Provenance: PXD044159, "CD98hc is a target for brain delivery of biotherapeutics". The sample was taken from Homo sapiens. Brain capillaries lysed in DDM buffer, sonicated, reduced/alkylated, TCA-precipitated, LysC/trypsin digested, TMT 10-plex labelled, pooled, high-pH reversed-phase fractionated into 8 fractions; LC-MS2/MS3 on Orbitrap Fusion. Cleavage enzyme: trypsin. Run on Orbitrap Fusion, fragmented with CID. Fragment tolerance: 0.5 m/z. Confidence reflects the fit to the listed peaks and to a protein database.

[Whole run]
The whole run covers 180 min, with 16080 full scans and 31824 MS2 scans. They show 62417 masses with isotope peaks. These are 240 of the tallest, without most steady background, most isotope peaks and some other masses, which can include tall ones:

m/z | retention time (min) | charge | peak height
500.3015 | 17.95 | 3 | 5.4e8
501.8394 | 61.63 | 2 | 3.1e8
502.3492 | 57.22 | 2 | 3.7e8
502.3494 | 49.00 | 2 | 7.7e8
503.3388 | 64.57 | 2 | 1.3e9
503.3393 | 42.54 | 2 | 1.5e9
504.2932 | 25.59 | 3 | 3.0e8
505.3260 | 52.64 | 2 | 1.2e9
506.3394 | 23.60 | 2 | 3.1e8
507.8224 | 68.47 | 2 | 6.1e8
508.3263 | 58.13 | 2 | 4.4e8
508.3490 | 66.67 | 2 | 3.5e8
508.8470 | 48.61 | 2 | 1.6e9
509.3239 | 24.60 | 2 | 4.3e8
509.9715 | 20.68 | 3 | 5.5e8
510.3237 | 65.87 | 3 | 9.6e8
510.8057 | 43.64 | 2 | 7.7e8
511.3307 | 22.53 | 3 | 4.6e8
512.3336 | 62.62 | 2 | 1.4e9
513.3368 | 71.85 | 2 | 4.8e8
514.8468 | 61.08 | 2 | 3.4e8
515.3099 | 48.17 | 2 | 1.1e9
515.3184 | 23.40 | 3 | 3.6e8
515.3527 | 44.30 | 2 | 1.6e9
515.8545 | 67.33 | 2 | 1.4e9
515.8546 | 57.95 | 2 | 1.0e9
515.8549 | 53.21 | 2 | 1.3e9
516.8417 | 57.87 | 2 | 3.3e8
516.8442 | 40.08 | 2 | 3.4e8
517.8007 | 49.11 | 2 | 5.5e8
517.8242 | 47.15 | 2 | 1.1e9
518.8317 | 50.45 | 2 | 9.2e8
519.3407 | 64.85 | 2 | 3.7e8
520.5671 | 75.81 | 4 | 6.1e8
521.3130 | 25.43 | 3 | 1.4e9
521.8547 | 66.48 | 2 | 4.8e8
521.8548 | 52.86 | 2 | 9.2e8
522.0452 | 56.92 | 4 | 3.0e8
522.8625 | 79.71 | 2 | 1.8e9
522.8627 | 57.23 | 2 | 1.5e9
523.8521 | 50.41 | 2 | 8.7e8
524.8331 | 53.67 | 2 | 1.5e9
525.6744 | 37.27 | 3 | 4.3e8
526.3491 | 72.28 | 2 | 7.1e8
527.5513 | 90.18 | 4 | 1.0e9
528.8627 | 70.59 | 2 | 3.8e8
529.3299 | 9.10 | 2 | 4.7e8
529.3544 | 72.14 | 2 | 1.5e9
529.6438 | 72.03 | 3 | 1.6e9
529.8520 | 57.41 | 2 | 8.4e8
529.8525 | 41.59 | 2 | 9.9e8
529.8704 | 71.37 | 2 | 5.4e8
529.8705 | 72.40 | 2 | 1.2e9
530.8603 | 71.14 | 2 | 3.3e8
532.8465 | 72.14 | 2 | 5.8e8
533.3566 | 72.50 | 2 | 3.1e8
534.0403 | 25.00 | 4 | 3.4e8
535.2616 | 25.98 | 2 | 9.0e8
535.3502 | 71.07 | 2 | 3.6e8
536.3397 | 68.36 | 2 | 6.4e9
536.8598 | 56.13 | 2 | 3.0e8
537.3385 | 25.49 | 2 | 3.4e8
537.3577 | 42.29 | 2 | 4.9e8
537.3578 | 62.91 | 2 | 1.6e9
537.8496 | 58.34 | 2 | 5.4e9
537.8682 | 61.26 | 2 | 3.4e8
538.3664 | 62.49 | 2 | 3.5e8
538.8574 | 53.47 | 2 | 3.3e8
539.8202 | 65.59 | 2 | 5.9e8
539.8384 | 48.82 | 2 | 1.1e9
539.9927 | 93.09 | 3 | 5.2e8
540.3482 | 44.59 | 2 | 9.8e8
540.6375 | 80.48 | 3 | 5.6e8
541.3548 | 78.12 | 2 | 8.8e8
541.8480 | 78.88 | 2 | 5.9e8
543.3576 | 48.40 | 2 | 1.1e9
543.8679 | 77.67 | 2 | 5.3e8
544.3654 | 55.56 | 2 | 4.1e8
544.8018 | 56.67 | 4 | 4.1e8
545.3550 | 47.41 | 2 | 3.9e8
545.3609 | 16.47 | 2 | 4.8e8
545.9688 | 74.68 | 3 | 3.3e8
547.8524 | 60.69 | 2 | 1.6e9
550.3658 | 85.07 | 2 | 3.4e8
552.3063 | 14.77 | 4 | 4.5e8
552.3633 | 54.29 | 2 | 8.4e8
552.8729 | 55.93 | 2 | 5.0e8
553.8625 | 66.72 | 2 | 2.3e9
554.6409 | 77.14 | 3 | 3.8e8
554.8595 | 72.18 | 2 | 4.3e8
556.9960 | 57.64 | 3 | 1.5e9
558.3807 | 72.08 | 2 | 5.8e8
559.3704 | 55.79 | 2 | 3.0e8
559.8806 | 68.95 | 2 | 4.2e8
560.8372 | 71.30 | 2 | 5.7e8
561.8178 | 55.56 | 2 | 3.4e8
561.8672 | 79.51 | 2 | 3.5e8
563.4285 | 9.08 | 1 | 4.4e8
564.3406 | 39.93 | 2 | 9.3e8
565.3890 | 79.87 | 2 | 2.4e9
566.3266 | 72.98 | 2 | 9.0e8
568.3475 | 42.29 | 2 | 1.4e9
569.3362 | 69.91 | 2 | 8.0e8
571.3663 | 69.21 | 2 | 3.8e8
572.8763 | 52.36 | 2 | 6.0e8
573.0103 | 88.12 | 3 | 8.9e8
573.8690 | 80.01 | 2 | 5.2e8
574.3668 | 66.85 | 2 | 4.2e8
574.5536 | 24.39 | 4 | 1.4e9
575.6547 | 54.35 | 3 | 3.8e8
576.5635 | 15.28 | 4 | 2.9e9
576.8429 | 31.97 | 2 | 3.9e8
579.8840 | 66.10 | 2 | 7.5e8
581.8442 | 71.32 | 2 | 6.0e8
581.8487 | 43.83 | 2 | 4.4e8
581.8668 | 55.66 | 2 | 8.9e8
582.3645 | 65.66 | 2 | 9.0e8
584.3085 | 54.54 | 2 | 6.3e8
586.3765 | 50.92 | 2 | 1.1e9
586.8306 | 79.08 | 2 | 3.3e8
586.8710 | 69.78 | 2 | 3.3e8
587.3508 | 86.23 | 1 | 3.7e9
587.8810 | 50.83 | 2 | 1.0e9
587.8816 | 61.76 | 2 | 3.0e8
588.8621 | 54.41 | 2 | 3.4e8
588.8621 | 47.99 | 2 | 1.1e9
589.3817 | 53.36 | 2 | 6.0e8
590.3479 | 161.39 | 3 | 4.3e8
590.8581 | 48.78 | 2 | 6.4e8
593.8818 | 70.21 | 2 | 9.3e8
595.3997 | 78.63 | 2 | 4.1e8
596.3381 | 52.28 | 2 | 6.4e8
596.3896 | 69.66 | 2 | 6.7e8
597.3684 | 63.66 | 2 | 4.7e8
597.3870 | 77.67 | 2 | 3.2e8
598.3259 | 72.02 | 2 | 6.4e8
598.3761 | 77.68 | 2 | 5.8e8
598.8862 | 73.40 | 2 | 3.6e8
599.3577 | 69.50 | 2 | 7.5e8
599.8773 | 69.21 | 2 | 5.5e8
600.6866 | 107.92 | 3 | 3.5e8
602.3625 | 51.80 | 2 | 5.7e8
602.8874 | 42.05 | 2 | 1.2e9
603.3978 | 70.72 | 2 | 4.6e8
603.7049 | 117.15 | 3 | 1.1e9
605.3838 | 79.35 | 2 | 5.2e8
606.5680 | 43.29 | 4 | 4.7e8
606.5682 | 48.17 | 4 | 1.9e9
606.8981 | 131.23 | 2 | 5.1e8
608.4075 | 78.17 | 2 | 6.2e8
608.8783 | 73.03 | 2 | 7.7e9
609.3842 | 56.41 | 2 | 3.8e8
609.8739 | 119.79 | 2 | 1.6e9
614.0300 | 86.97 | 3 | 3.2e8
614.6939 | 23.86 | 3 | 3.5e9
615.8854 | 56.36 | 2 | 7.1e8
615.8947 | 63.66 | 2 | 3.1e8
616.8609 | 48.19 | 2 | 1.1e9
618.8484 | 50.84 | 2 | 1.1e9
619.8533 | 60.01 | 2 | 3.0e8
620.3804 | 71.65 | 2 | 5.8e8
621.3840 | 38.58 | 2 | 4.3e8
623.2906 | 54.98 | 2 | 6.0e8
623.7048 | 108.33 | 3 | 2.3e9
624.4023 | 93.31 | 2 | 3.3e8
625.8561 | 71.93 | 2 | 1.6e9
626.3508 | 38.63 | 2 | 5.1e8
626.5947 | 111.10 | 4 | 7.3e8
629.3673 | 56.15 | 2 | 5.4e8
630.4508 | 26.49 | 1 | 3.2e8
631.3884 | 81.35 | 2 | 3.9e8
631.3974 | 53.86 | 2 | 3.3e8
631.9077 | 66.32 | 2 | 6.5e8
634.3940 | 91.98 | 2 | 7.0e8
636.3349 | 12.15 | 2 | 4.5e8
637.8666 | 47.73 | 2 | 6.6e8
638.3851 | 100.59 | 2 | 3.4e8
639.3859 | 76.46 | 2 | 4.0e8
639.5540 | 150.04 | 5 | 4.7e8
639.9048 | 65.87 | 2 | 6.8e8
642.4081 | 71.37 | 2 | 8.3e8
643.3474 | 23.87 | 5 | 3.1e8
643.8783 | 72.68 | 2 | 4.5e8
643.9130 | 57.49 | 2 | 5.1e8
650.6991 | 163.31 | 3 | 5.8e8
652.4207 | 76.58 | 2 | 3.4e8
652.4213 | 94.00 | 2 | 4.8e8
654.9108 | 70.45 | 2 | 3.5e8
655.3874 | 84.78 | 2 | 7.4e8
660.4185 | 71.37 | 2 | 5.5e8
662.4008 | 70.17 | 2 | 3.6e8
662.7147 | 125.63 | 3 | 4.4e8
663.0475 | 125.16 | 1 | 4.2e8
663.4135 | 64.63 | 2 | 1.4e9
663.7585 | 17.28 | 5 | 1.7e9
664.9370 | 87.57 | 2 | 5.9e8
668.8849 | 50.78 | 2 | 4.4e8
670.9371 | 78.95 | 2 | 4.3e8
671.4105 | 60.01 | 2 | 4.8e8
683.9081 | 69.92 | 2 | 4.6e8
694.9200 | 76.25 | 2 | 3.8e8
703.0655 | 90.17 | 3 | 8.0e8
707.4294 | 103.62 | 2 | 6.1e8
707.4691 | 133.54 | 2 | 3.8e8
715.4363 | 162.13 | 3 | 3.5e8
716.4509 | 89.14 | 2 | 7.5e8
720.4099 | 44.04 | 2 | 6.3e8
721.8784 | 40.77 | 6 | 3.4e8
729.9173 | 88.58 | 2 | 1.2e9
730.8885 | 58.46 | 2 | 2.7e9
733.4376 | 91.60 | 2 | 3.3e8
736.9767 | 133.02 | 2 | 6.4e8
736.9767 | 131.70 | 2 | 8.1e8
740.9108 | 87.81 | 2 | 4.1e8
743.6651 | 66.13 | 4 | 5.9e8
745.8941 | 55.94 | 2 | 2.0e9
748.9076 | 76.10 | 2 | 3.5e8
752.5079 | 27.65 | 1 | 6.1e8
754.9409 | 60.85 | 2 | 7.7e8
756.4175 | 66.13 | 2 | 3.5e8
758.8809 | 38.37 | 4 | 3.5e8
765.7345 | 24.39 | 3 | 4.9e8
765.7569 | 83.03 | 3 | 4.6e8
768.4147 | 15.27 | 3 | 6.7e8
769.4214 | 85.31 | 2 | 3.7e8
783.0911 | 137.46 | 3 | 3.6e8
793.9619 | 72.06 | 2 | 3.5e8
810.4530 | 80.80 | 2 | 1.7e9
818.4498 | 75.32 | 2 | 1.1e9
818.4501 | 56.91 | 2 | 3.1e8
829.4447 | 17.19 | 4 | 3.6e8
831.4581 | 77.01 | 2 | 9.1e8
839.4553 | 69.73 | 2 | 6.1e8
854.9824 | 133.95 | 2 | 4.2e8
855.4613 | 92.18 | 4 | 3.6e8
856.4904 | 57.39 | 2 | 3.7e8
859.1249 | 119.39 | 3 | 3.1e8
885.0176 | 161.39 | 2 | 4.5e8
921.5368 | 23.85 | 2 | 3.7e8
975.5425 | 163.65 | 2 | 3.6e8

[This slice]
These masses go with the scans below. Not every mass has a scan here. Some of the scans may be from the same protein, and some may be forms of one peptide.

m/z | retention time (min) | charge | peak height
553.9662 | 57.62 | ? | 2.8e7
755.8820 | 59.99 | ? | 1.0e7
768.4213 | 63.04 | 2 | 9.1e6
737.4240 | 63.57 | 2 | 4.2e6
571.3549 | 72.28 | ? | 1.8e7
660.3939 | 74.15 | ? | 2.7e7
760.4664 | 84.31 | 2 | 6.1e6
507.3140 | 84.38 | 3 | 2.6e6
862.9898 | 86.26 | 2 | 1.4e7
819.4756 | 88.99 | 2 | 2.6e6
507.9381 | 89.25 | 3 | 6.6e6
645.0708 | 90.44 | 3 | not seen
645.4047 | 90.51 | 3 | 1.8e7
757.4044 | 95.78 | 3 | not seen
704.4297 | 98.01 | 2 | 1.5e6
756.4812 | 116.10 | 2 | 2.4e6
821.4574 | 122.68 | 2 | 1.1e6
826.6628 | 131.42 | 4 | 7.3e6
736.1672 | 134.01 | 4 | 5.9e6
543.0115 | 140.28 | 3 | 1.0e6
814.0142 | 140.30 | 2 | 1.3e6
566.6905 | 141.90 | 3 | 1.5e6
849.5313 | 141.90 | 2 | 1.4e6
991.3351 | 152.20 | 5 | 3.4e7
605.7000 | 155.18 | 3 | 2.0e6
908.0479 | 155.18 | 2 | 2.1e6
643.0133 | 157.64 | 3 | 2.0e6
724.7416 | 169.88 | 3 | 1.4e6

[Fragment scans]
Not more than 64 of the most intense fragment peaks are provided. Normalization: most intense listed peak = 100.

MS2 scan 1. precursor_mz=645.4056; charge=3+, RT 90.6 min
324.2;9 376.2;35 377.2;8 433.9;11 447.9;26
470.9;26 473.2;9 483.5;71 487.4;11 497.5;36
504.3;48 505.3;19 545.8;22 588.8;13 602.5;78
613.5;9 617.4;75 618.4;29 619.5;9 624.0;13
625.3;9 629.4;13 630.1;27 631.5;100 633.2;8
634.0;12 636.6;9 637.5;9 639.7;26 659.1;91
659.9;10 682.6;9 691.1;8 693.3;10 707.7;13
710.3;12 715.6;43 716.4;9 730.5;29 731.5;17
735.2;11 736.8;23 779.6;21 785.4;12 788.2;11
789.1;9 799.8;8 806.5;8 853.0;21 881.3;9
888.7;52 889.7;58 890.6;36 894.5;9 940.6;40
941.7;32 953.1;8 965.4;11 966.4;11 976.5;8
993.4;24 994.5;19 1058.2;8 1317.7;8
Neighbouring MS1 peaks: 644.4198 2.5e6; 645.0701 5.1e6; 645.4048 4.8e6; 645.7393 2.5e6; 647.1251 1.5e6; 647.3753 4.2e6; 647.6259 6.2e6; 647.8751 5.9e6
Assigned peaks:
376.2,y(1) +K(tmt)
504.3,y(2) +Q
617.4,y(3) +I
730.5,y(4) +I
940.6,y(6) +PL
470.9,y(6)++
710.3,y(11)++
788.2,y(12)++ +R
894.5,b(6)
447.9,b(6)++
497.5,b(7)++ +V
545.8,b(8)++ +P
602.5,b(9)++ +L
659.1,b(10)++ +I
715.6,b(11)++ +I
779.6,b(12)++ +Q
976.5,b(7)-NH3
377.2,y(1) isotope
505.3,y(2) isotope
618.4,y(3) isotope
731.5,y(4) isotope
Putative IDs:
- (tmt)-ERPPGQVPLIIQK(tmt) selected as M+1 (0.99)
Source protein: Rho GTPase-activating protein SYDE1 (SYDE1, Q6ZW31)

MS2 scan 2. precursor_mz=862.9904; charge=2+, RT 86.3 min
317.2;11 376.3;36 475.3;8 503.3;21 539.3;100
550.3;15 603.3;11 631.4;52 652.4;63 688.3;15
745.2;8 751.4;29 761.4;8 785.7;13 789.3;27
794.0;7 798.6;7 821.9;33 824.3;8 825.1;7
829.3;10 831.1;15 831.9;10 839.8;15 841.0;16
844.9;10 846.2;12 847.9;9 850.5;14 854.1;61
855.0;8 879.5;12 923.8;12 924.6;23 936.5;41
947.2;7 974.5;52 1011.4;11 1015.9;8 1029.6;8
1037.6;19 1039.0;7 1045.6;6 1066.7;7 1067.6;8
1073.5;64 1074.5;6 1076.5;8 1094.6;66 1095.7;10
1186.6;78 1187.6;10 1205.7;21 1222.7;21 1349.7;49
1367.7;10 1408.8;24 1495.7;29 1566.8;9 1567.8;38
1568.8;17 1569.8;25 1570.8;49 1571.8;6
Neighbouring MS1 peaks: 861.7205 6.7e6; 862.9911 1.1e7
Assigned peaks:
376.3,y(1) +K(tmt)
539.3,y(2) +Y
652.4,y(3) +I
751.4,y(4) +V
879.5,y(5) +Q
936.5,y(6) +G
1037.6,y(7) +T
1094.6,y(8) +G
1222.7,y(9) +Q
1408.8,y(10) +W
317.2,b(1) +(tmt)-S
503.3,b(2) +W
631.4,b(3) +Q
688.3,b(4) +G
789.3,b(5) +T
974.5,b(7) +GQ
1073.5,b(8) +V
1186.6,b(9) +I
1349.7,b(10) +Y
1076.5,y(8)-H2O
1205.7,y(9)-NH3
829.3,b(6)-NH3
475.3,a(2)
603.3,a(3)
761.4,a(5)
1045.6,a(8)
854.1,prec-H2O++
1074.5,b(8) isotope
1095.7,y(8) isotope
1187.6,b(9) isotope
Putative IDs:
- (tmt)-SWQGTGQVIYK(tmt) (0.99)
Source protein: Olfactomedin-like protein 1 (OLFML1, Q6UWY5)

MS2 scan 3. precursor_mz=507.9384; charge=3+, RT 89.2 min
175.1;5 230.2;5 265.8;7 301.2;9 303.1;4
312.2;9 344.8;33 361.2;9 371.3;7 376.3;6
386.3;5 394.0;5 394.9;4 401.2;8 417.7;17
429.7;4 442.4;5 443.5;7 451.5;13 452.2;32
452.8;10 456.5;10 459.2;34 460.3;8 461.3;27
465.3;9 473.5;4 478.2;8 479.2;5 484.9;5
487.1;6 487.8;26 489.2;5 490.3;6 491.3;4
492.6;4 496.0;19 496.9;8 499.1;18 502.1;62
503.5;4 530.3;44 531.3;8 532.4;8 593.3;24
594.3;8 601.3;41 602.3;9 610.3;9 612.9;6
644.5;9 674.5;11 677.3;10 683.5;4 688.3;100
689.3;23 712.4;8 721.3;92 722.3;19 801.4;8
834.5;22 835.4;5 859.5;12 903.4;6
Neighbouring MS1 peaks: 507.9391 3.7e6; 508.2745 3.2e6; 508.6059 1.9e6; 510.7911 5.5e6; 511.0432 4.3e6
Assigned peaks:
175.1,y(1) +R
312.2,y(2) +H
459.2,y(3) +F
530.3,y(4) +A
601.3,y(5) +A
301.2,y(5)++
688.3,y(6) +S
344.8,y(6)++
801.4,y(7) +I
401.2,y(7)++
465.3,y(8)++ +Q
478.2,b(2) +(tmt)-TF
593.3,b(3) +D
721.3,b(4) +Q
361.2,b(4)++
834.5,b(5) +I
417.7,b(5)++
461.3,b(6)++ +S
674.5,b(10)++
452.2,b(6)-H2O++
487.8,b(7)-H2O++
303.1,a(1)
502.1,prec-H2O+++
531.3,y(4) isotope
594.3,b(3) isotope
602.3,y(5) isotope
689.3,y(6) isotope
722.3,b(4) isotope
835.4,b(5) isotope
Putative IDs:
- (tmt)-TFDQISAAFHR (0.99)
Source protein: Solute carrier family 2, facilitated glucose transporter member 4 (SLC2A4, P14672)

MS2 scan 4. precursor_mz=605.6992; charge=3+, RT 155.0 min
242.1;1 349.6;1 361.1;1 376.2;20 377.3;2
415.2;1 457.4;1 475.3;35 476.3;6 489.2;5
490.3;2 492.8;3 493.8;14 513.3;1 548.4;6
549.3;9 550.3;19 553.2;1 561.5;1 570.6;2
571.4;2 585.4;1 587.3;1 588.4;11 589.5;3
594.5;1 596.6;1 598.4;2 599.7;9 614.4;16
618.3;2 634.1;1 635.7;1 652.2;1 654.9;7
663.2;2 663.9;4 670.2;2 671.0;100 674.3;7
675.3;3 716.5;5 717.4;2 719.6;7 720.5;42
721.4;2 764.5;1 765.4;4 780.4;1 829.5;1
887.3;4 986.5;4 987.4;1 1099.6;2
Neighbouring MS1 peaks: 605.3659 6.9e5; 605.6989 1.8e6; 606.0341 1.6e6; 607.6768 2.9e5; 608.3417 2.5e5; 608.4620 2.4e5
Assigned peaks:
376.2,y(1) +K(tmt)
475.3,y(2) +V
588.4,y(3) +I
716.5,y(4) +Q
674.3,b(4)
887.3,b(6) +VN
986.5,b(7) +V
493.8,b(7)++
1099.6,b(8) +L
550.3,b(8)++
614.4,b(9)++ +Q
671.0,b(10)++ +I
720.5,b(11)++ +V
599.7,prec-H2O+++
377.3,y(1) isotope
476.3,y(2) isotope
589.5,y(3) isotope
675.3,b(4) isotope
717.4,y(4) isotope
987.4,b(7) isotope
Putative IDs:
- (tmt)-MPESVNVLQIVK(tmt) (0.99)
Source protein: Regulatory-associated protein of mTOR (RPTOR, Q8N122)

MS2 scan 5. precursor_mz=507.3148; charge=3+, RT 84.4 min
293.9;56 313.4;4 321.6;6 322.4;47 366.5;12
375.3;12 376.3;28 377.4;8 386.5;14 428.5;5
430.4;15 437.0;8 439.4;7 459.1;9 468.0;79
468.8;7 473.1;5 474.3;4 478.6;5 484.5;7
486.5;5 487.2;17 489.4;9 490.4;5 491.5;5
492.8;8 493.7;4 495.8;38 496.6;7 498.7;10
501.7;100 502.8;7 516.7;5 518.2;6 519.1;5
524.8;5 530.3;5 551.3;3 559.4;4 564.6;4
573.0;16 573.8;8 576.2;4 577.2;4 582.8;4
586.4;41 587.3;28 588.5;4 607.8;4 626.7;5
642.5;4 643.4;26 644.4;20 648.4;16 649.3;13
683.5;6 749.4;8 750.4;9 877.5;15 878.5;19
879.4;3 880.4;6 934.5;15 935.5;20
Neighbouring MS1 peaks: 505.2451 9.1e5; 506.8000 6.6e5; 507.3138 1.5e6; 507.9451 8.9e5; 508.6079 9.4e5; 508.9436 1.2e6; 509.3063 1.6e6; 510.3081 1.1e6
Assigned peaks:
376.3,y(1) +K(tmt)
489.4,y(2) +L
586.4,y(3) +P
293.9,y(3)++
643.4,y(4) +G
322.4,y(4)++
386.5,y(5)++ +Q
648.4,b(4)
749.4,b(5) +T
375.3,b(5)++
877.5,b(6) +Q
934.5,b(7) +G
468.0,b(7)++
573.0,b(9)++ +PL
559.4,b(3)-H2O
430.4,b(6)-H2O++
501.7,prec-H2O+++
377.4,y(1) isotope
Putative IDs:
- (tmt)-AYIATQGPLK(tmt) (0.99)
Source protein: Receptor-type tyrosine-protein phosphatase gamma (PTPRG, P23470)

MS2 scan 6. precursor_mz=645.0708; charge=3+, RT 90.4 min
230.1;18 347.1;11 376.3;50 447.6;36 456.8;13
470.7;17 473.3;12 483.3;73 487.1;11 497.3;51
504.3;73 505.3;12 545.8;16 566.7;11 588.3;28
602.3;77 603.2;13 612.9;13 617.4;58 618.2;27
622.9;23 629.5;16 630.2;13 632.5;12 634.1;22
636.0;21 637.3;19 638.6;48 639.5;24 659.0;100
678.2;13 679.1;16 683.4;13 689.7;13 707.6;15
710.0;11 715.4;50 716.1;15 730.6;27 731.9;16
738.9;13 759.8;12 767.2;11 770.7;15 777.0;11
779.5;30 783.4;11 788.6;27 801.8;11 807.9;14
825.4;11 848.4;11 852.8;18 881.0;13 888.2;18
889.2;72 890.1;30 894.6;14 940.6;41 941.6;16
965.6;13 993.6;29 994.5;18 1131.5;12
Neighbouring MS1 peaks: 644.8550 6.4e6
Assigned peaks:
376.3,y(1) +K(tmt)
504.3,y(2) +Q
617.4,y(3) +I
730.6,y(4) +I
940.6,y(6) +PL
470.7,y(6)++
612.9,y(9)++ +GQV
710.0,y(11)++ +PP
447.6,b(6)++
993.6,b(7) +V
545.8,b(8)++ +P
602.3,b(9)++ +L
659.0,b(10)++ +I
715.4,b(11)++ +I
497.3,b(7)++ or b(2)-H2O
505.3,y(2) isotope
618.2,y(3) isotope
941.6,y(6) isotope
994.5,b(7) isotope
Putative IDs:
- (tmt)-ERPPGQVPLIIQK(tmt) (0.99)
Source protein: Rho GTPase-activating protein SYDE1 (SYDE1, Q6ZW31)

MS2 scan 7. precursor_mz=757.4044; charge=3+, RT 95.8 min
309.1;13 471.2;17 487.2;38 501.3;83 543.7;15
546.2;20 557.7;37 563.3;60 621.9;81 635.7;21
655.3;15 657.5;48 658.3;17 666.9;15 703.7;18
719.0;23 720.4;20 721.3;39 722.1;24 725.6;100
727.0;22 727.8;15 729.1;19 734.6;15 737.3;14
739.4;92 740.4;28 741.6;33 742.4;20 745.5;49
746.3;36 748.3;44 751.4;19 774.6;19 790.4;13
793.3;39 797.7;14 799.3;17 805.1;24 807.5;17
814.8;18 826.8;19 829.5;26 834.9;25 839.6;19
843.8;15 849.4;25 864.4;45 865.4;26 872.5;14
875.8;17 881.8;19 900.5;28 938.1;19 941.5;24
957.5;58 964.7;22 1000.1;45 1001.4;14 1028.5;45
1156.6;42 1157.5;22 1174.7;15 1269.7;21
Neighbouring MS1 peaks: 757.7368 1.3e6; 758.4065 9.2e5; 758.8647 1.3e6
Assigned peaks:
471.2,y(4)
655.3,y(6) +AI
742.4,y(7) +S
829.5,y(8) +S
957.5,y(9) +Q
1028.5,y(10) +A
1156.6,y(11) +Q
1269.7,y(12) +I
703.7,y(13)++ +H
739.4,y(14)++ +A
793.3,b(5)
864.4,b(6) +A
1001.4,b(7) +H
501.3,b(7)++
557.7,b(8)++ +I
621.9,b(9)++ +Q
657.5,b(10)++ +A
721.3,b(11)++ +Q
843.8,b(14)++ +SSA
900.5,b(15)++ +I
964.7,b(16)++ +Q
1000.1,b(17)++ +A
834.9,b(14)-H2O++
751.4,prec-H2O+++
865.4,b(6) isotope
1157.5,y(11) isotope
Putative IDs:
- (tmt)-VGMFEAHIQAQSSAIQAPR (0.99)
Source protein: Inositol-trisphosphate 3-kinase B (ITPKB, P27987)

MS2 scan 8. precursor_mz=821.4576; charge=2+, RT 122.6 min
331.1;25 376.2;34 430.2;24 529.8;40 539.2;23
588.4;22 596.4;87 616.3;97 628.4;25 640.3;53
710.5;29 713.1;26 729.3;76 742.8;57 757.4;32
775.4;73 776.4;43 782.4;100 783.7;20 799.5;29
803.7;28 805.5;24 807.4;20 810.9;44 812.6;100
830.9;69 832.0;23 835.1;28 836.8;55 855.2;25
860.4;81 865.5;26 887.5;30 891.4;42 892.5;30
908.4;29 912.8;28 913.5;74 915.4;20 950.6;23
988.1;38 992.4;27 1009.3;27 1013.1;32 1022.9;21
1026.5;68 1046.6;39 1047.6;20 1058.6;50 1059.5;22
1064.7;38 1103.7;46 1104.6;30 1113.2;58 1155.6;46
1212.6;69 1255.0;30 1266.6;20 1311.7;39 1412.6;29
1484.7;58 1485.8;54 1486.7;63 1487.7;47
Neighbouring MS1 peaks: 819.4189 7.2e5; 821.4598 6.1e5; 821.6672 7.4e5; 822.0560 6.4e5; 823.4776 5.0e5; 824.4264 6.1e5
Assigned peaks:
376.2,y(1) +K(tmt)
539.2,y(2) +Y
596.4,y(3) +G
782.4,y(4) +W
913.5,y(5) +M
1026.5,y(6) +I
1155.6,y(7) +E
1212.6,y(8) +G
1311.7,y(9) +V
331.1,b(1) +(tmt)-T
430.2,b(2) +V
616.3,b(4) +GE
860.4,b(6) +IM
1046.6,b(7) +W
1103.7,b(8) +G
1266.6,b(9) +Y
588.4,a(4)
812.6,prec-H2O++
1047.6,b(7) isotope
1104.6,b(8) isotope
Putative IDs:
- (tmt)-TVGEIMWGYK(tmt) (0.99)
Source protein: Scavenger receptor class B member 1 (SCARB1, Q8WTV0)

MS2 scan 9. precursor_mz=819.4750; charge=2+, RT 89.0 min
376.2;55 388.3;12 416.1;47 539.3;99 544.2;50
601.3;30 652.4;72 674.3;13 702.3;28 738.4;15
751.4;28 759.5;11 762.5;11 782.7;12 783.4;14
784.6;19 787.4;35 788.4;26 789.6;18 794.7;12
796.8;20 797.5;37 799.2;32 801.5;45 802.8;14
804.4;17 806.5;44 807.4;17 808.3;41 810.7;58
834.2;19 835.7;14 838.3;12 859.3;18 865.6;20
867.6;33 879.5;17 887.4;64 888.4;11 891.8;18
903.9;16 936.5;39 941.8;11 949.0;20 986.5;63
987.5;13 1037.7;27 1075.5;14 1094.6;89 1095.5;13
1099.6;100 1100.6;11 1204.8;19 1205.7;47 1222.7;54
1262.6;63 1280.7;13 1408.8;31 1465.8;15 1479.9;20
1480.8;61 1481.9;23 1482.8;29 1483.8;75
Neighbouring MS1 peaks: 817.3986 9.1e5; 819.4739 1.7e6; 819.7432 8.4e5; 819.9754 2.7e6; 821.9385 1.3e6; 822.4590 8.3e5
Compared with scan 2, the neutral mass is about 87.03 Da lighter. Shared peaks include scan 2's y(2), y(3), y(4), y(5), y(6), y(7), y(8) and y(9). Shifted by that mass: that scan's b(2) to 416.1 (b(1) here), b(3) to 544.2 (b(2) here), b(4) to 601.3 (b(3) here), b(5) to 702.3 (b(4) here), b(7) to 887.4 (b(6) here).
Assigned peaks:
376.2,y(1) +K(tmt)
539.3,y(2) +Y
652.4,y(3) +I
751.4,y(4) +V
879.5,y(5) +Q
936.5,y(6) +G
1037.7,y(7) +T
1094.6,y(8) +G
1222.7,y(9) +Q
416.1,b(1) +(tmt)-W
544.2,b(2) +Q
601.3,b(3) +G
702.3,b(4) +T
887.4,b(6) +GQ
986.5,b(7) +V
1099.6,b(8) +I
1262.6,b(9) +Y
388.3,a(1)
674.3,a(4)
810.7,prec-H2O++
888.4,b(6) isotope
987.5,b(7) isotope
1095.5,y(8) isotope
1100.6,b(8) isotope
Putative IDs:
- (tmt)-WQGTGQVIYK(tmt) (0.99)
Source protein: Olfactomedin-like protein 1 (OLFML1, Q6UWY5)

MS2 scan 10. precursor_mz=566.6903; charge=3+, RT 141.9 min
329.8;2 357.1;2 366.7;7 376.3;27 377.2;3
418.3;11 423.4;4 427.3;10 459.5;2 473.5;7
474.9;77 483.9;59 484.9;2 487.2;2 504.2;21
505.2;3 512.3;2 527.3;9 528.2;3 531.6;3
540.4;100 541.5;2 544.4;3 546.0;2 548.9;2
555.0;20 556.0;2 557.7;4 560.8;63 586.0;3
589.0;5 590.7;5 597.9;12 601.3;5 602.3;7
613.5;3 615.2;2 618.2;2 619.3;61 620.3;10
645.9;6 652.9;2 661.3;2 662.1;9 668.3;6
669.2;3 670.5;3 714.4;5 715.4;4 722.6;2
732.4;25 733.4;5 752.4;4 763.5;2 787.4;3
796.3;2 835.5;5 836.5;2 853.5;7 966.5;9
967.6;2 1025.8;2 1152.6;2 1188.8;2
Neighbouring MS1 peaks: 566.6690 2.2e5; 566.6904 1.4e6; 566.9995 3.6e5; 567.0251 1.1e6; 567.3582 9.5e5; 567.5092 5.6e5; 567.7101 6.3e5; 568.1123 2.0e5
Assigned peaks:
376.3,y(1) +K(tmt)
504.2,y(2) +Q
619.3,y(3) +D
732.4,y(4) +L
366.7,y(4)++
423.4,y(5)++ +L
527.3,b(3) +(tmt)-ALL
752.4,b(5) +PQ
853.5,b(6) +T
427.3,b(6)++
966.5,b(7) +L
483.9,b(7)++
540.4,b(8)++ +L
597.9,b(9)++ +D
662.1,b(10)++ +Q
601.3,y(3)-H2O
602.3,y(3)-NH3
714.4,y(4)-H2O
835.5,b(6)-H2O
418.3,b(6)-H2O++
474.9,b(7)-H2O++
560.8,prec-H2O+++
377.2,y(1) isotope
505.2,y(2) isotope
528.2,b(3) isotope
620.3,y(3) isotope
733.4,y(4) isotope
836.5,b(6)-H2O isotope
967.6,b(7) isotope
Putative IDs:
- (tmt)-ALLPQTLLDQK(tmt) (0.99)
Source protein: Sulfotransferase 1A1 (SULT1A1, P50225) (or a close relative)

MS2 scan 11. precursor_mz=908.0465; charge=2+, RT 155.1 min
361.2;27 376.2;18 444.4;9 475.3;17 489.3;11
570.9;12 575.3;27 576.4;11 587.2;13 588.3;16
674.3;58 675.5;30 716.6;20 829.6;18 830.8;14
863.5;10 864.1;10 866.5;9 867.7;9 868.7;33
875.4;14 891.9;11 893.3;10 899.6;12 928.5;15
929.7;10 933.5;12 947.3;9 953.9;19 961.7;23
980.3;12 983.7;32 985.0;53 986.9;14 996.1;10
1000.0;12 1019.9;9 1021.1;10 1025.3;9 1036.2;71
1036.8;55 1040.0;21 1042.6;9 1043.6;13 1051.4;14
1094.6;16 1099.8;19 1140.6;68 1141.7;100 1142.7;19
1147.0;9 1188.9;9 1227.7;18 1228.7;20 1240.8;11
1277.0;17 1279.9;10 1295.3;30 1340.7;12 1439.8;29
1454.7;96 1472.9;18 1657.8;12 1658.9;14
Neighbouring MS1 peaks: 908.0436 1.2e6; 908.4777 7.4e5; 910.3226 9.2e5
Same neutral mass as scan 4, in a different charge state and at about the same time. Shared peaks include that scan's b(4), b(8), y(1), y(2), y(3) and y(4).
Assigned peaks:
376.2,y(1) +K(tmt)
475.3,y(2) +V
588.3,y(3) +I
716.6,y(4) +Q
829.6,y(5) +L
928.5,y(6) +V
1042.6,y(7) +N
1141.7,y(8) +V
1228.7,y(9) +S
1454.7,y(11) +PE
361.2,b(1) +(tmt)-M
587.2,b(3) +PE
674.3,b(4) +S
1099.8,b(8)
1227.7,b(9) +Q
1340.7,b(10) +I
1439.8,b(11) +V
675.5,b(4) isotope
1142.7,y(8) isotope
Putative IDs:
- (tmt)-MPESVNVLQIVK(tmt) (0.99)
Source protein: Regulatory-associated protein of mTOR (RPTOR, Q8N122)

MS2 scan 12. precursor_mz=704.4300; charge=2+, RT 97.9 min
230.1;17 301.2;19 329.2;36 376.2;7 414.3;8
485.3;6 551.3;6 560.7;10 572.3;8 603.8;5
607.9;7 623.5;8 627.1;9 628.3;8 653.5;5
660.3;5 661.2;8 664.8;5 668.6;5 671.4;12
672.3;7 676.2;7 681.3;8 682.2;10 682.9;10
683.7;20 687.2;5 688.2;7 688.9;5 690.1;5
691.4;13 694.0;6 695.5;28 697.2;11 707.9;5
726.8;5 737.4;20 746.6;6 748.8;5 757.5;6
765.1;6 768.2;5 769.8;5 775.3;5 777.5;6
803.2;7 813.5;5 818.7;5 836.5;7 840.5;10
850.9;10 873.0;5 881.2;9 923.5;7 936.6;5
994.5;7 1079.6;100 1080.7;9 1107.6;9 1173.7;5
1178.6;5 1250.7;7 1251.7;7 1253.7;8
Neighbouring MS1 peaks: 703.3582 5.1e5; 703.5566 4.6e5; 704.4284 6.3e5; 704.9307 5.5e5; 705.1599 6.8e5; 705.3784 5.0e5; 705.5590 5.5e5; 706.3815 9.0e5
Assigned peaks:
737.4,y(7)
836.5,y(8) +V
923.5,y(9) +S
994.5,y(10) +A
1107.6,y(11) +L
301.2,b(1) +(tmt)-A
414.3,b(2) +L
485.3,b(3) +A
572.3,b(4) +S
671.4,b(5) +V
653.5,b(5)-H2O
695.5,prec-H2O++
672.3,b(5) isotope
Putative IDs:
- (tmt)-ALASVPSPALPR (0.99)
Source protein: Mitogen-activated protein kinase-binding protein 1 (MAPKBP1, O60336)

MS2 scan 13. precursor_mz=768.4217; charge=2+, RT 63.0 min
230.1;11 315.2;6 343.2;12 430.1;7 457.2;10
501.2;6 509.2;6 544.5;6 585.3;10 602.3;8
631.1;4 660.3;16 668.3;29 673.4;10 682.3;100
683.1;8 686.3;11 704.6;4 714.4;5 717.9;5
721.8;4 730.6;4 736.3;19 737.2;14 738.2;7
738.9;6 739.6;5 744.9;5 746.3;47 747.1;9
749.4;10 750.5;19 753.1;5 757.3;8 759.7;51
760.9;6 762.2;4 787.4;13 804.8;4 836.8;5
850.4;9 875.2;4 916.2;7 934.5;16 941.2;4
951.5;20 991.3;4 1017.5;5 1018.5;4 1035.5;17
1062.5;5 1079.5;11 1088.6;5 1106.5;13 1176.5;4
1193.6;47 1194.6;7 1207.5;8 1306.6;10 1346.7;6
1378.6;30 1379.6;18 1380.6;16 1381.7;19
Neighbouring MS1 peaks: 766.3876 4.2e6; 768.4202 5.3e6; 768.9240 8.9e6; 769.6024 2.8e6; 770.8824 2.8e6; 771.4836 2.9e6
Assigned peaks:
430.1,y(4)
501.2,y(5) +A
602.3,y(6) +T
749.4,y(7) +F
850.4,y(8) +T
951.5,y(9) +T
1079.5,y(10) +Q
1193.6,y(11) +N
343.2,b(1) +(tmt)-L
457.2,b(2) +N
585.3,b(3) +Q
686.3,b(4) +T
787.4,b(5) +T
934.5,b(6) +F
1035.5,b(7) +T
1106.5,b(8) +A
1207.5,b(9) +T
682.3,b(10)++ +R
1062.5,y(10)-NH3
1176.5,y(11)-NH3
668.3,b(4)-H2O
1017.5,b(7)-H2O
1088.6,b(8)-H2O
1346.7,b(10)-NH3
315.2,a(1)
759.7,prec-H2O++
1194.6,y(11) isotope
Putative IDs:
- (tmt)-LNQTTFTATRPG (0.99)
Source protein: Cytochrome c oxidase subunit 2 (MT-CO2, P00403)

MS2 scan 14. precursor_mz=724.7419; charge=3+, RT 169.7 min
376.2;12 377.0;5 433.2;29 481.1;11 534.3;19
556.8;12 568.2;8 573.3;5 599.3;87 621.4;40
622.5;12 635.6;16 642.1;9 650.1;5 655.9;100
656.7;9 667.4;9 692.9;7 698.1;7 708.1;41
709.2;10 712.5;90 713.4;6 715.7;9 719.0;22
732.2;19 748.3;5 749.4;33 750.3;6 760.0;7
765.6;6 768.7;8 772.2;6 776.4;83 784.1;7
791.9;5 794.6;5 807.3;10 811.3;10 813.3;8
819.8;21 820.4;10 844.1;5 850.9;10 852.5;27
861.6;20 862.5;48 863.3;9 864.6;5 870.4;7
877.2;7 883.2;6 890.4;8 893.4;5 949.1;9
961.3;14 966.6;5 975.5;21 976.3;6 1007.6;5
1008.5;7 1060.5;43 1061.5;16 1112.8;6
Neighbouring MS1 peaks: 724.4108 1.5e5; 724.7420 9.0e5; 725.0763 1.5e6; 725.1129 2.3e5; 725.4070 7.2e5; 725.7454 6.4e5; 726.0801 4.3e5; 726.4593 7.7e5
Assigned peaks:
376.2,y(1) +K(tmt)
433.2,y(2) +G
534.3,y(3) +T
621.4,y(4) +S
749.4,y(5) +Q
862.5,y(6) +L
975.5,y(7) +I
556.8,y(8)++ +H
961.3,b(7)
1060.5,b(8) +V
599.3,b(9)++ +H
655.9,b(10)++ +I
712.5,b(11)++ +L
776.4,b(12)++ +Q
819.8,b(13)++ +S
870.4,b(14)++ +T
861.6,b(14)-H2O++
811.3,b(13)-NH3++ or b(13)-H2O++
719.0,prec-H2O+++
622.5,y(4) isotope
750.3,y(5) isotope
863.3,y(6) isotope
976.3,y(7) isotope
1061.5,b(8) isotope
Putative IDs:
- (tmt)-EEMASALVHILQSTGK(tmt) (0.99)
Source protein: Disabled homolog 2-interacting protein (DAB2IP, Q5VWQ8)

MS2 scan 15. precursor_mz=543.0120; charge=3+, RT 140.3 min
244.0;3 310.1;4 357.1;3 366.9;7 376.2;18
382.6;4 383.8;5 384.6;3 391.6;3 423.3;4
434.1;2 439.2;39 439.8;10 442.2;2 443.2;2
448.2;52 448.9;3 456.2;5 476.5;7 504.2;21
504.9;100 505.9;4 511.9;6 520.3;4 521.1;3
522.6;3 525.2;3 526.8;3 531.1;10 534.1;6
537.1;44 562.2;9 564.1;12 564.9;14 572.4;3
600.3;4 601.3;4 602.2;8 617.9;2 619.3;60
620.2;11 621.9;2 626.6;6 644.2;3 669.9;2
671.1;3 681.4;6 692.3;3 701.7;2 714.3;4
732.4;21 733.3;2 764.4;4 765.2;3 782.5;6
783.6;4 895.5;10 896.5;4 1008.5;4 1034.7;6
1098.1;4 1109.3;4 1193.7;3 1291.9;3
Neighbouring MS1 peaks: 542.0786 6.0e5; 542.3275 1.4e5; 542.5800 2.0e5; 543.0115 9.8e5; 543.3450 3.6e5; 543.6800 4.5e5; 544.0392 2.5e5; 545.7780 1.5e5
Relative to scan 10, the neutral mass is about 71.03 Da lighter. Shared peaks include that scan's y(1), y(2), y(3), y(4) and y(5)++. Moved by the same mass, divided by the ion's charge: scan 10's b(3) to 456.2 (b(2) here), b(5) to 681.4 (b(4) here), b(6) to 782.5 (b(5) here), b(7) to 895.5 (b(6) here), b(7)++ to 448.2 (b(6)++ here).
Assigned peaks:
376.2,y(1) +K(tmt)
504.2,y(2) +Q
619.3,y(3) +D
310.1,y(3)++
732.4,y(4) +L
423.3,y(5)++ +L
456.2,b(2) +(tmt)-LL
681.4,b(4) +PQ
782.5,b(5) +T
895.5,b(6) +L
448.2,b(6)++
1008.5,b(7) +L
504.9,b(7)++
562.2,b(8)++ +D
602.2,y(3)-NH3
764.4,b(5)-H2O
382.6,b(5)-H2O++
439.2,b(6)-H2O++
525.2,a(3)
537.1,prec-H2O+++
620.2,y(3) isotope
733.3,y(4) isotope
783.6,b(5) isotope
896.5,b(6) isotope
Putative IDs:
- (tmt)-LLPQTLLDQK(tmt) (0.99)
Source protein: Sulfotransferase 1A1 (SULT1A1, P50225) (or a close relative)

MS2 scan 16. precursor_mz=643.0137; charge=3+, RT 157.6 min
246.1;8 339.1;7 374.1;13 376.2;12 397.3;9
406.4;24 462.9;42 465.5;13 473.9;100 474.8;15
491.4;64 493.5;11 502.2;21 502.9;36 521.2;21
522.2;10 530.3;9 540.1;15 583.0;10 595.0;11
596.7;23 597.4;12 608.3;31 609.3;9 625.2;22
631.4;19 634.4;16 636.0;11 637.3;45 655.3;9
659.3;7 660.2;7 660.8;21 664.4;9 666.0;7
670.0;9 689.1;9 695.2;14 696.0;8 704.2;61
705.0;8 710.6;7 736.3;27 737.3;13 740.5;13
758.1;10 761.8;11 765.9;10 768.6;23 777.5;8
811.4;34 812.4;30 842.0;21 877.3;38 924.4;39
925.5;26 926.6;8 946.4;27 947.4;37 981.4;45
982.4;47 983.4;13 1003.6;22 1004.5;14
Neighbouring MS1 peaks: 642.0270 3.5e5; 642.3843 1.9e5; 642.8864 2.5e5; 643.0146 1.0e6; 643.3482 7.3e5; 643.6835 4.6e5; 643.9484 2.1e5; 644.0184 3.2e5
Assigned peaks:
246.1,y(2) +AR
374.1,y(3) +Q
521.2,y(4) +F
608.3,y(5) +S
736.3,y(6) +Q
946.4,y(8) +PL
473.9,y(8)++
1003.6,y(9) +G
502.2,y(9)++
659.3,y(12)++ +EAL
811.4,b(5)
924.4,b(6) +L
462.9,b(6)++
981.4,b(7) +G
491.4,b(7)++
660.8,b(10)++ +PLQ
704.2,b(11)++ +S
777.5,b(12)++ +F
877.3,b(14)++ +QA
637.3,prec-H2O+++
609.3,y(5) isotope
737.3,y(6) isotope
925.5,b(6) isotope
1004.5,y(9) isotope
Putative IDs:
- (tmt)-YFAEALGPLQSFQAR (0.99)
Source protein: Sulfotransferase 1A1 (SULT1A1, P50225) (or a close relative)

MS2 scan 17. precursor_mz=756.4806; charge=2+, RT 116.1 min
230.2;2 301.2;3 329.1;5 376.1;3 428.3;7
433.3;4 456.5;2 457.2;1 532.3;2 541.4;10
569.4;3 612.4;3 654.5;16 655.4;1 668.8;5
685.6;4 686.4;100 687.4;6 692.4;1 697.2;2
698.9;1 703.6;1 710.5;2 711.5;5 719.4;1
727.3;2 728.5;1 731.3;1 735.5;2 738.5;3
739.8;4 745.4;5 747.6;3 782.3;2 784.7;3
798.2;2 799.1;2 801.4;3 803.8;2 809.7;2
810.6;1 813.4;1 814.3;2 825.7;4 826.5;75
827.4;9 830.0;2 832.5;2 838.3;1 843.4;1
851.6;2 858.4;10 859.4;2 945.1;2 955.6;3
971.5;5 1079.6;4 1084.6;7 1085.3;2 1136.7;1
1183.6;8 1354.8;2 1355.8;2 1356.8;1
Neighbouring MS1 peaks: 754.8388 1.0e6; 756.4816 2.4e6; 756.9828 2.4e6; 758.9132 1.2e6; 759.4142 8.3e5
Assigned peaks:
376.1,y(1) +K(tmt)
433.3,y(2) +G
532.3,y(3) +V
686.4,y(5) +PG
801.4,y(6) +D
858.4,y(7) +G
971.5,y(8) +L
1084.6,y(9) +L
1183.6,y(10) +V
329.1,b(1) +(tmt)-V
428.3,b(2) +V
541.4,b(3) +L
654.5,b(4) +L
711.5,b(5) +G
826.5,b(6) +D
1079.6,b(9) +PGV
1136.7,b(10) +G
301.2,a(1)
747.6,prec-H2O++
655.4,b(4) isotope
687.4,y(5) isotope
827.4,b(6) isotope
859.4,y(7) isotope
Putative IDs:
- (tmt)-VVLLGDPGVGK(tmt) (0.99)
Source protein: GTP-binding protein REM 1 (REM1, O75628)

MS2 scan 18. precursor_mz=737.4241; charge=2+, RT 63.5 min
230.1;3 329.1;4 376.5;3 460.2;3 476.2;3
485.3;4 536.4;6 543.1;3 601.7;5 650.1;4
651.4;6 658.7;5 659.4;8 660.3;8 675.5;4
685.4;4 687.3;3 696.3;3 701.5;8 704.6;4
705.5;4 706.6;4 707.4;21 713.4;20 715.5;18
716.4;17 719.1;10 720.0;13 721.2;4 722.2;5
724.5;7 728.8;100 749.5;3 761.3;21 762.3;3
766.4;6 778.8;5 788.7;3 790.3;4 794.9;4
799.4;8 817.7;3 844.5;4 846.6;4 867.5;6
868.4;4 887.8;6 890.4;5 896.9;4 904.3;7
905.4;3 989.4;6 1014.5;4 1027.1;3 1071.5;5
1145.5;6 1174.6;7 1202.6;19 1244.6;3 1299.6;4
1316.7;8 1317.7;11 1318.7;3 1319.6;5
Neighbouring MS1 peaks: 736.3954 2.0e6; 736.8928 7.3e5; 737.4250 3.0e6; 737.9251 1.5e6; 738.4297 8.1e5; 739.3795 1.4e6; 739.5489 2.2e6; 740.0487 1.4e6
Assigned peaks:
460.2,y(4)
761.3,y(7) +LST
890.4,y(8) +E
989.4,y(9) +V
1145.5,y(10) +R
329.1,b(1) +(tmt)-V
485.3,b(2) +R
713.4,b(4) +VE
1014.5,b(7) +LST
1071.5,b(8) +G
1202.6,b(9) +M
1299.6,b(10) +P
696.3,b(4)-NH3
685.4,a(4)
1174.6,a(9)
728.8,prec-H2O++
762.3,y(7) isotope
Putative IDs:
- (tmt)-VRVELSTGMPR (0.99)
Source protein: Serine/arginine-rich splicing factor 7 (SRSF7, Q16629)

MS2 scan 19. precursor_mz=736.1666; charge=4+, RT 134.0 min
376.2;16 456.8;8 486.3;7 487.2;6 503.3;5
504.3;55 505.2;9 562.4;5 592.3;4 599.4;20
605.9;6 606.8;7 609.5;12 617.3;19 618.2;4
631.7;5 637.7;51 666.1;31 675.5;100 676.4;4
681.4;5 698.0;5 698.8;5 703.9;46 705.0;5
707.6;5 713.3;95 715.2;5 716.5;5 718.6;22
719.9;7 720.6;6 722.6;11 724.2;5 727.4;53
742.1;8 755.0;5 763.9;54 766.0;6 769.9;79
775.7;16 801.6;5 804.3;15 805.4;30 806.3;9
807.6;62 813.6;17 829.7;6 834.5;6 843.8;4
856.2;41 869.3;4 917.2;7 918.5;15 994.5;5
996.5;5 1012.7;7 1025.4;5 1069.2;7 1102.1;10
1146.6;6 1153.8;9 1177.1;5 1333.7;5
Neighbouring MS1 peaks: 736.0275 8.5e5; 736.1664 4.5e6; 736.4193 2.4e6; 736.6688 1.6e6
Assigned peaks:
376.2,y(1) +K(tmt)
504.3,y(2) +Q
617.3,y(3) +I
718.6,y(4) +T
805.4,y(5) +S
918.5,y(6) +L
1146.6,y(8) +DI
609.5,b(8)++
666.1,b(9)++ +L
722.6,b(10)++ +I
834.5,b(12)++ +SH
675.5,b(15)+++ +QDI
1069.2,b(16)++ +L
742.1,b(17)+++ +S
775.7,b(18)+++ +T
813.6,b(19)+++ +I
856.2,b(20)+++ +Q
599.4,y(3)-H2O or b(13)+++
637.7,b(14)+++ or y(9)++
713.3,b(16)+++ or b(10)-H2O++
505.2,y(2) isotope
618.2,y(3) isotope
Putative IDs:
- (tmt)-YRPQTLNDLISHQDILSTIQK(tmt) (0.99)
Source protein: Replication factor C subunit 5 (RFC5, P40937)

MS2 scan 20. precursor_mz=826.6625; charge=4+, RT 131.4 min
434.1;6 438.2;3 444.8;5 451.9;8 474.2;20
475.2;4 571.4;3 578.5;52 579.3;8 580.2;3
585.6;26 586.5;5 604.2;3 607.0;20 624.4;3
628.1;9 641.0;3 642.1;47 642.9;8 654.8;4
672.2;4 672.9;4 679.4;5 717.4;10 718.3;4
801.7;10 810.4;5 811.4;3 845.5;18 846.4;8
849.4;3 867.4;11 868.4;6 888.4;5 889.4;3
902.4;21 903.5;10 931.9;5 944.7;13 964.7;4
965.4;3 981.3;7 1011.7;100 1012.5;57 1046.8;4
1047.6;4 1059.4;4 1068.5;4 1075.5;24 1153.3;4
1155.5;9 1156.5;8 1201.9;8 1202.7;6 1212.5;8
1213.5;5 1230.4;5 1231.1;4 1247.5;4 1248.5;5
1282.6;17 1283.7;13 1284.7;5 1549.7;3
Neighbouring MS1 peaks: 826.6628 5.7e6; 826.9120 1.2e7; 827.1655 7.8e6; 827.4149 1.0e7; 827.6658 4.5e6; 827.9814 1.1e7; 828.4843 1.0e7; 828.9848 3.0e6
Assigned peaks:
474.2,y(4)
888.4,y(8)
444.8,y(8)++
1155.5,y(11) +PP(ox)G
578.5,y(11)++
1212.5,y(12) +G
607.0,y(12)++
1011.7,y(21)++
1201.9,y(25)++
434.1,b(2) +(tmt)-GF
717.4,b(5) +P(ox)GI
845.5,b(6) +Q
902.4,b(7) +G
451.9,b(7)++
585.6,b(10)++ +PP(ox)G
1282.6,b(11) +L
642.1,b(11)++
1549.7,b(14) +P(ox)GP
1075.5,b(21)++
475.2,y(4) isotope
718.3,b(5) isotope
846.4,b(6) isotope
889.4,y(8) isotope
903.5,b(7) isotope
1156.5,y(11) isotope
1213.5,y(12) isotope
1283.7,b(11) isotope
Putative IDs:
- (tmt)-GFP(ox)GIQGPP(ox)GLP(ox)GPP(ox)GAAVMGPP(ox)GP(ox)PGFP(ox)GER (0.30)
- (tmt)-GFP(ox)GIQGPP(ox)GLP(ox)GPPGAAVM(ox)GPP(ox)GPP(ox)GFP(ox)GER (0.05)
The peaks do not settle the modification site.
Source protein: Collagen alpha-5(IV) chain (COL4A5, P29400), if the peptide is right

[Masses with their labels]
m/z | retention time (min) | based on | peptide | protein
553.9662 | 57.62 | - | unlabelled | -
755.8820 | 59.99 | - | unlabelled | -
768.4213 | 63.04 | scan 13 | (tmt)-LNQTTFTATRPG | MT-CO2
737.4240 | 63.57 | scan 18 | (tmt)-VRVELSTGMPR | SRSF7
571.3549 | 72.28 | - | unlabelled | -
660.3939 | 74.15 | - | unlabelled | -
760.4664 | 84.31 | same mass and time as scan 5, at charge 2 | (tmt)-AYIATQGPLK(tmt) | PTPRG
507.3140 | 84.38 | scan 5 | (tmt)-AYIATQGPLK(tmt) | PTPRG
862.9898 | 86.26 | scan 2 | (tmt)-SWQGTGQVIYK(tmt) | OLFML1
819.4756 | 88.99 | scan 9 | (tmt)-WQGTGQVIYK(tmt) | OLFML1
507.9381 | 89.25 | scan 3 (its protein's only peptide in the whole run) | (tmt)-TFDQISAAFHR | SLC2A4 (rests on one peptide)
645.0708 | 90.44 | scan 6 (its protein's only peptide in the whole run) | (tmt)-ERPPGQVPLIIQK(tmt) | SYDE1 (rests on one peptide)
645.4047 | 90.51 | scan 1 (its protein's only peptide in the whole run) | (tmt)-ERPPGQVPLIIQK(tmt) selected as M+1 | SYDE1 (rests on one peptide)
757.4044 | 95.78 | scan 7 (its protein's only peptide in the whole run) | (tmt)-VGMFEAHIQAQSSAIQAPR | ITPKB (rests on one peptide)
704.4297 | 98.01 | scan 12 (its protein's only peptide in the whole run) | (tmt)-ALASVPSPALPR | MAPKBP1 (rests on one peptide)
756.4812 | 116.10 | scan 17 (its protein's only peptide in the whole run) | (tmt)-VVLLGDPGVGK(tmt) | REM1 (rests on one peptide)
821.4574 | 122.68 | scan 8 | (tmt)-TVGEIMWGYK(tmt) | SCARB1
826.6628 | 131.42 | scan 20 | (tmt)-GFP(ox)GIQGPP(ox)GLP(ox)GPP(ox)GAAVMGPP(ox)GP(ox)PGFP(ox)GER (only a guess) | COL4A5, if the peptide is right
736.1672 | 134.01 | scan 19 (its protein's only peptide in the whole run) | (tmt)-YRPQTLNDLISHQDILSTIQK(tmt) | RFC5 (rests on one peptide)
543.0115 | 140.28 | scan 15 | (tmt)-LLPQTLLDQK(tmt) | SULT1A1 (or a close relative)
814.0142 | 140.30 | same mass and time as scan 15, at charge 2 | (tmt)-LLPQTLLDQK(tmt) | SULT1A1 (or a close relative)
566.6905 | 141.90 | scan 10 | (tmt)-ALLPQTLLDQK(tmt) | SULT1A1 (or a close relative)
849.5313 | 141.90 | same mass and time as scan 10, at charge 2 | (tmt)-ALLPQTLLDQK(tmt) | SULT1A1 (or a close relative)
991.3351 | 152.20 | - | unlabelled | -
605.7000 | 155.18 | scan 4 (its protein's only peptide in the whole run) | (tmt)-MPESVNVLQIVK(tmt) | RPTOR (rests on one peptide)
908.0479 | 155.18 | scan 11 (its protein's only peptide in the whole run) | (tmt)-MPESVNVLQIVK(tmt) | RPTOR (rests on one peptide)
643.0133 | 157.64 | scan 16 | (tmt)-YFAEALGPLQSFQAR | SULT1A1 (or a close relative)
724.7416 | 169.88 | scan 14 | (tmt)-EEMASALVHILQSTGK(tmt) | DAB2IP

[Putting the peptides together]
- Scans 2 and 9: 2 peptides of Olfactomedin-like protein 1 (OLFML1, Q6UWY5). These scans cover residues 212-222 of its 402 residues.
- Scans 10, 15 and 16: 3 peptides of Sulfotransferase 1A1 (SULT1A1, P50225). These scans cover residues 23-37 and 112-122 of its 295 residues. Each could also come from a close relative.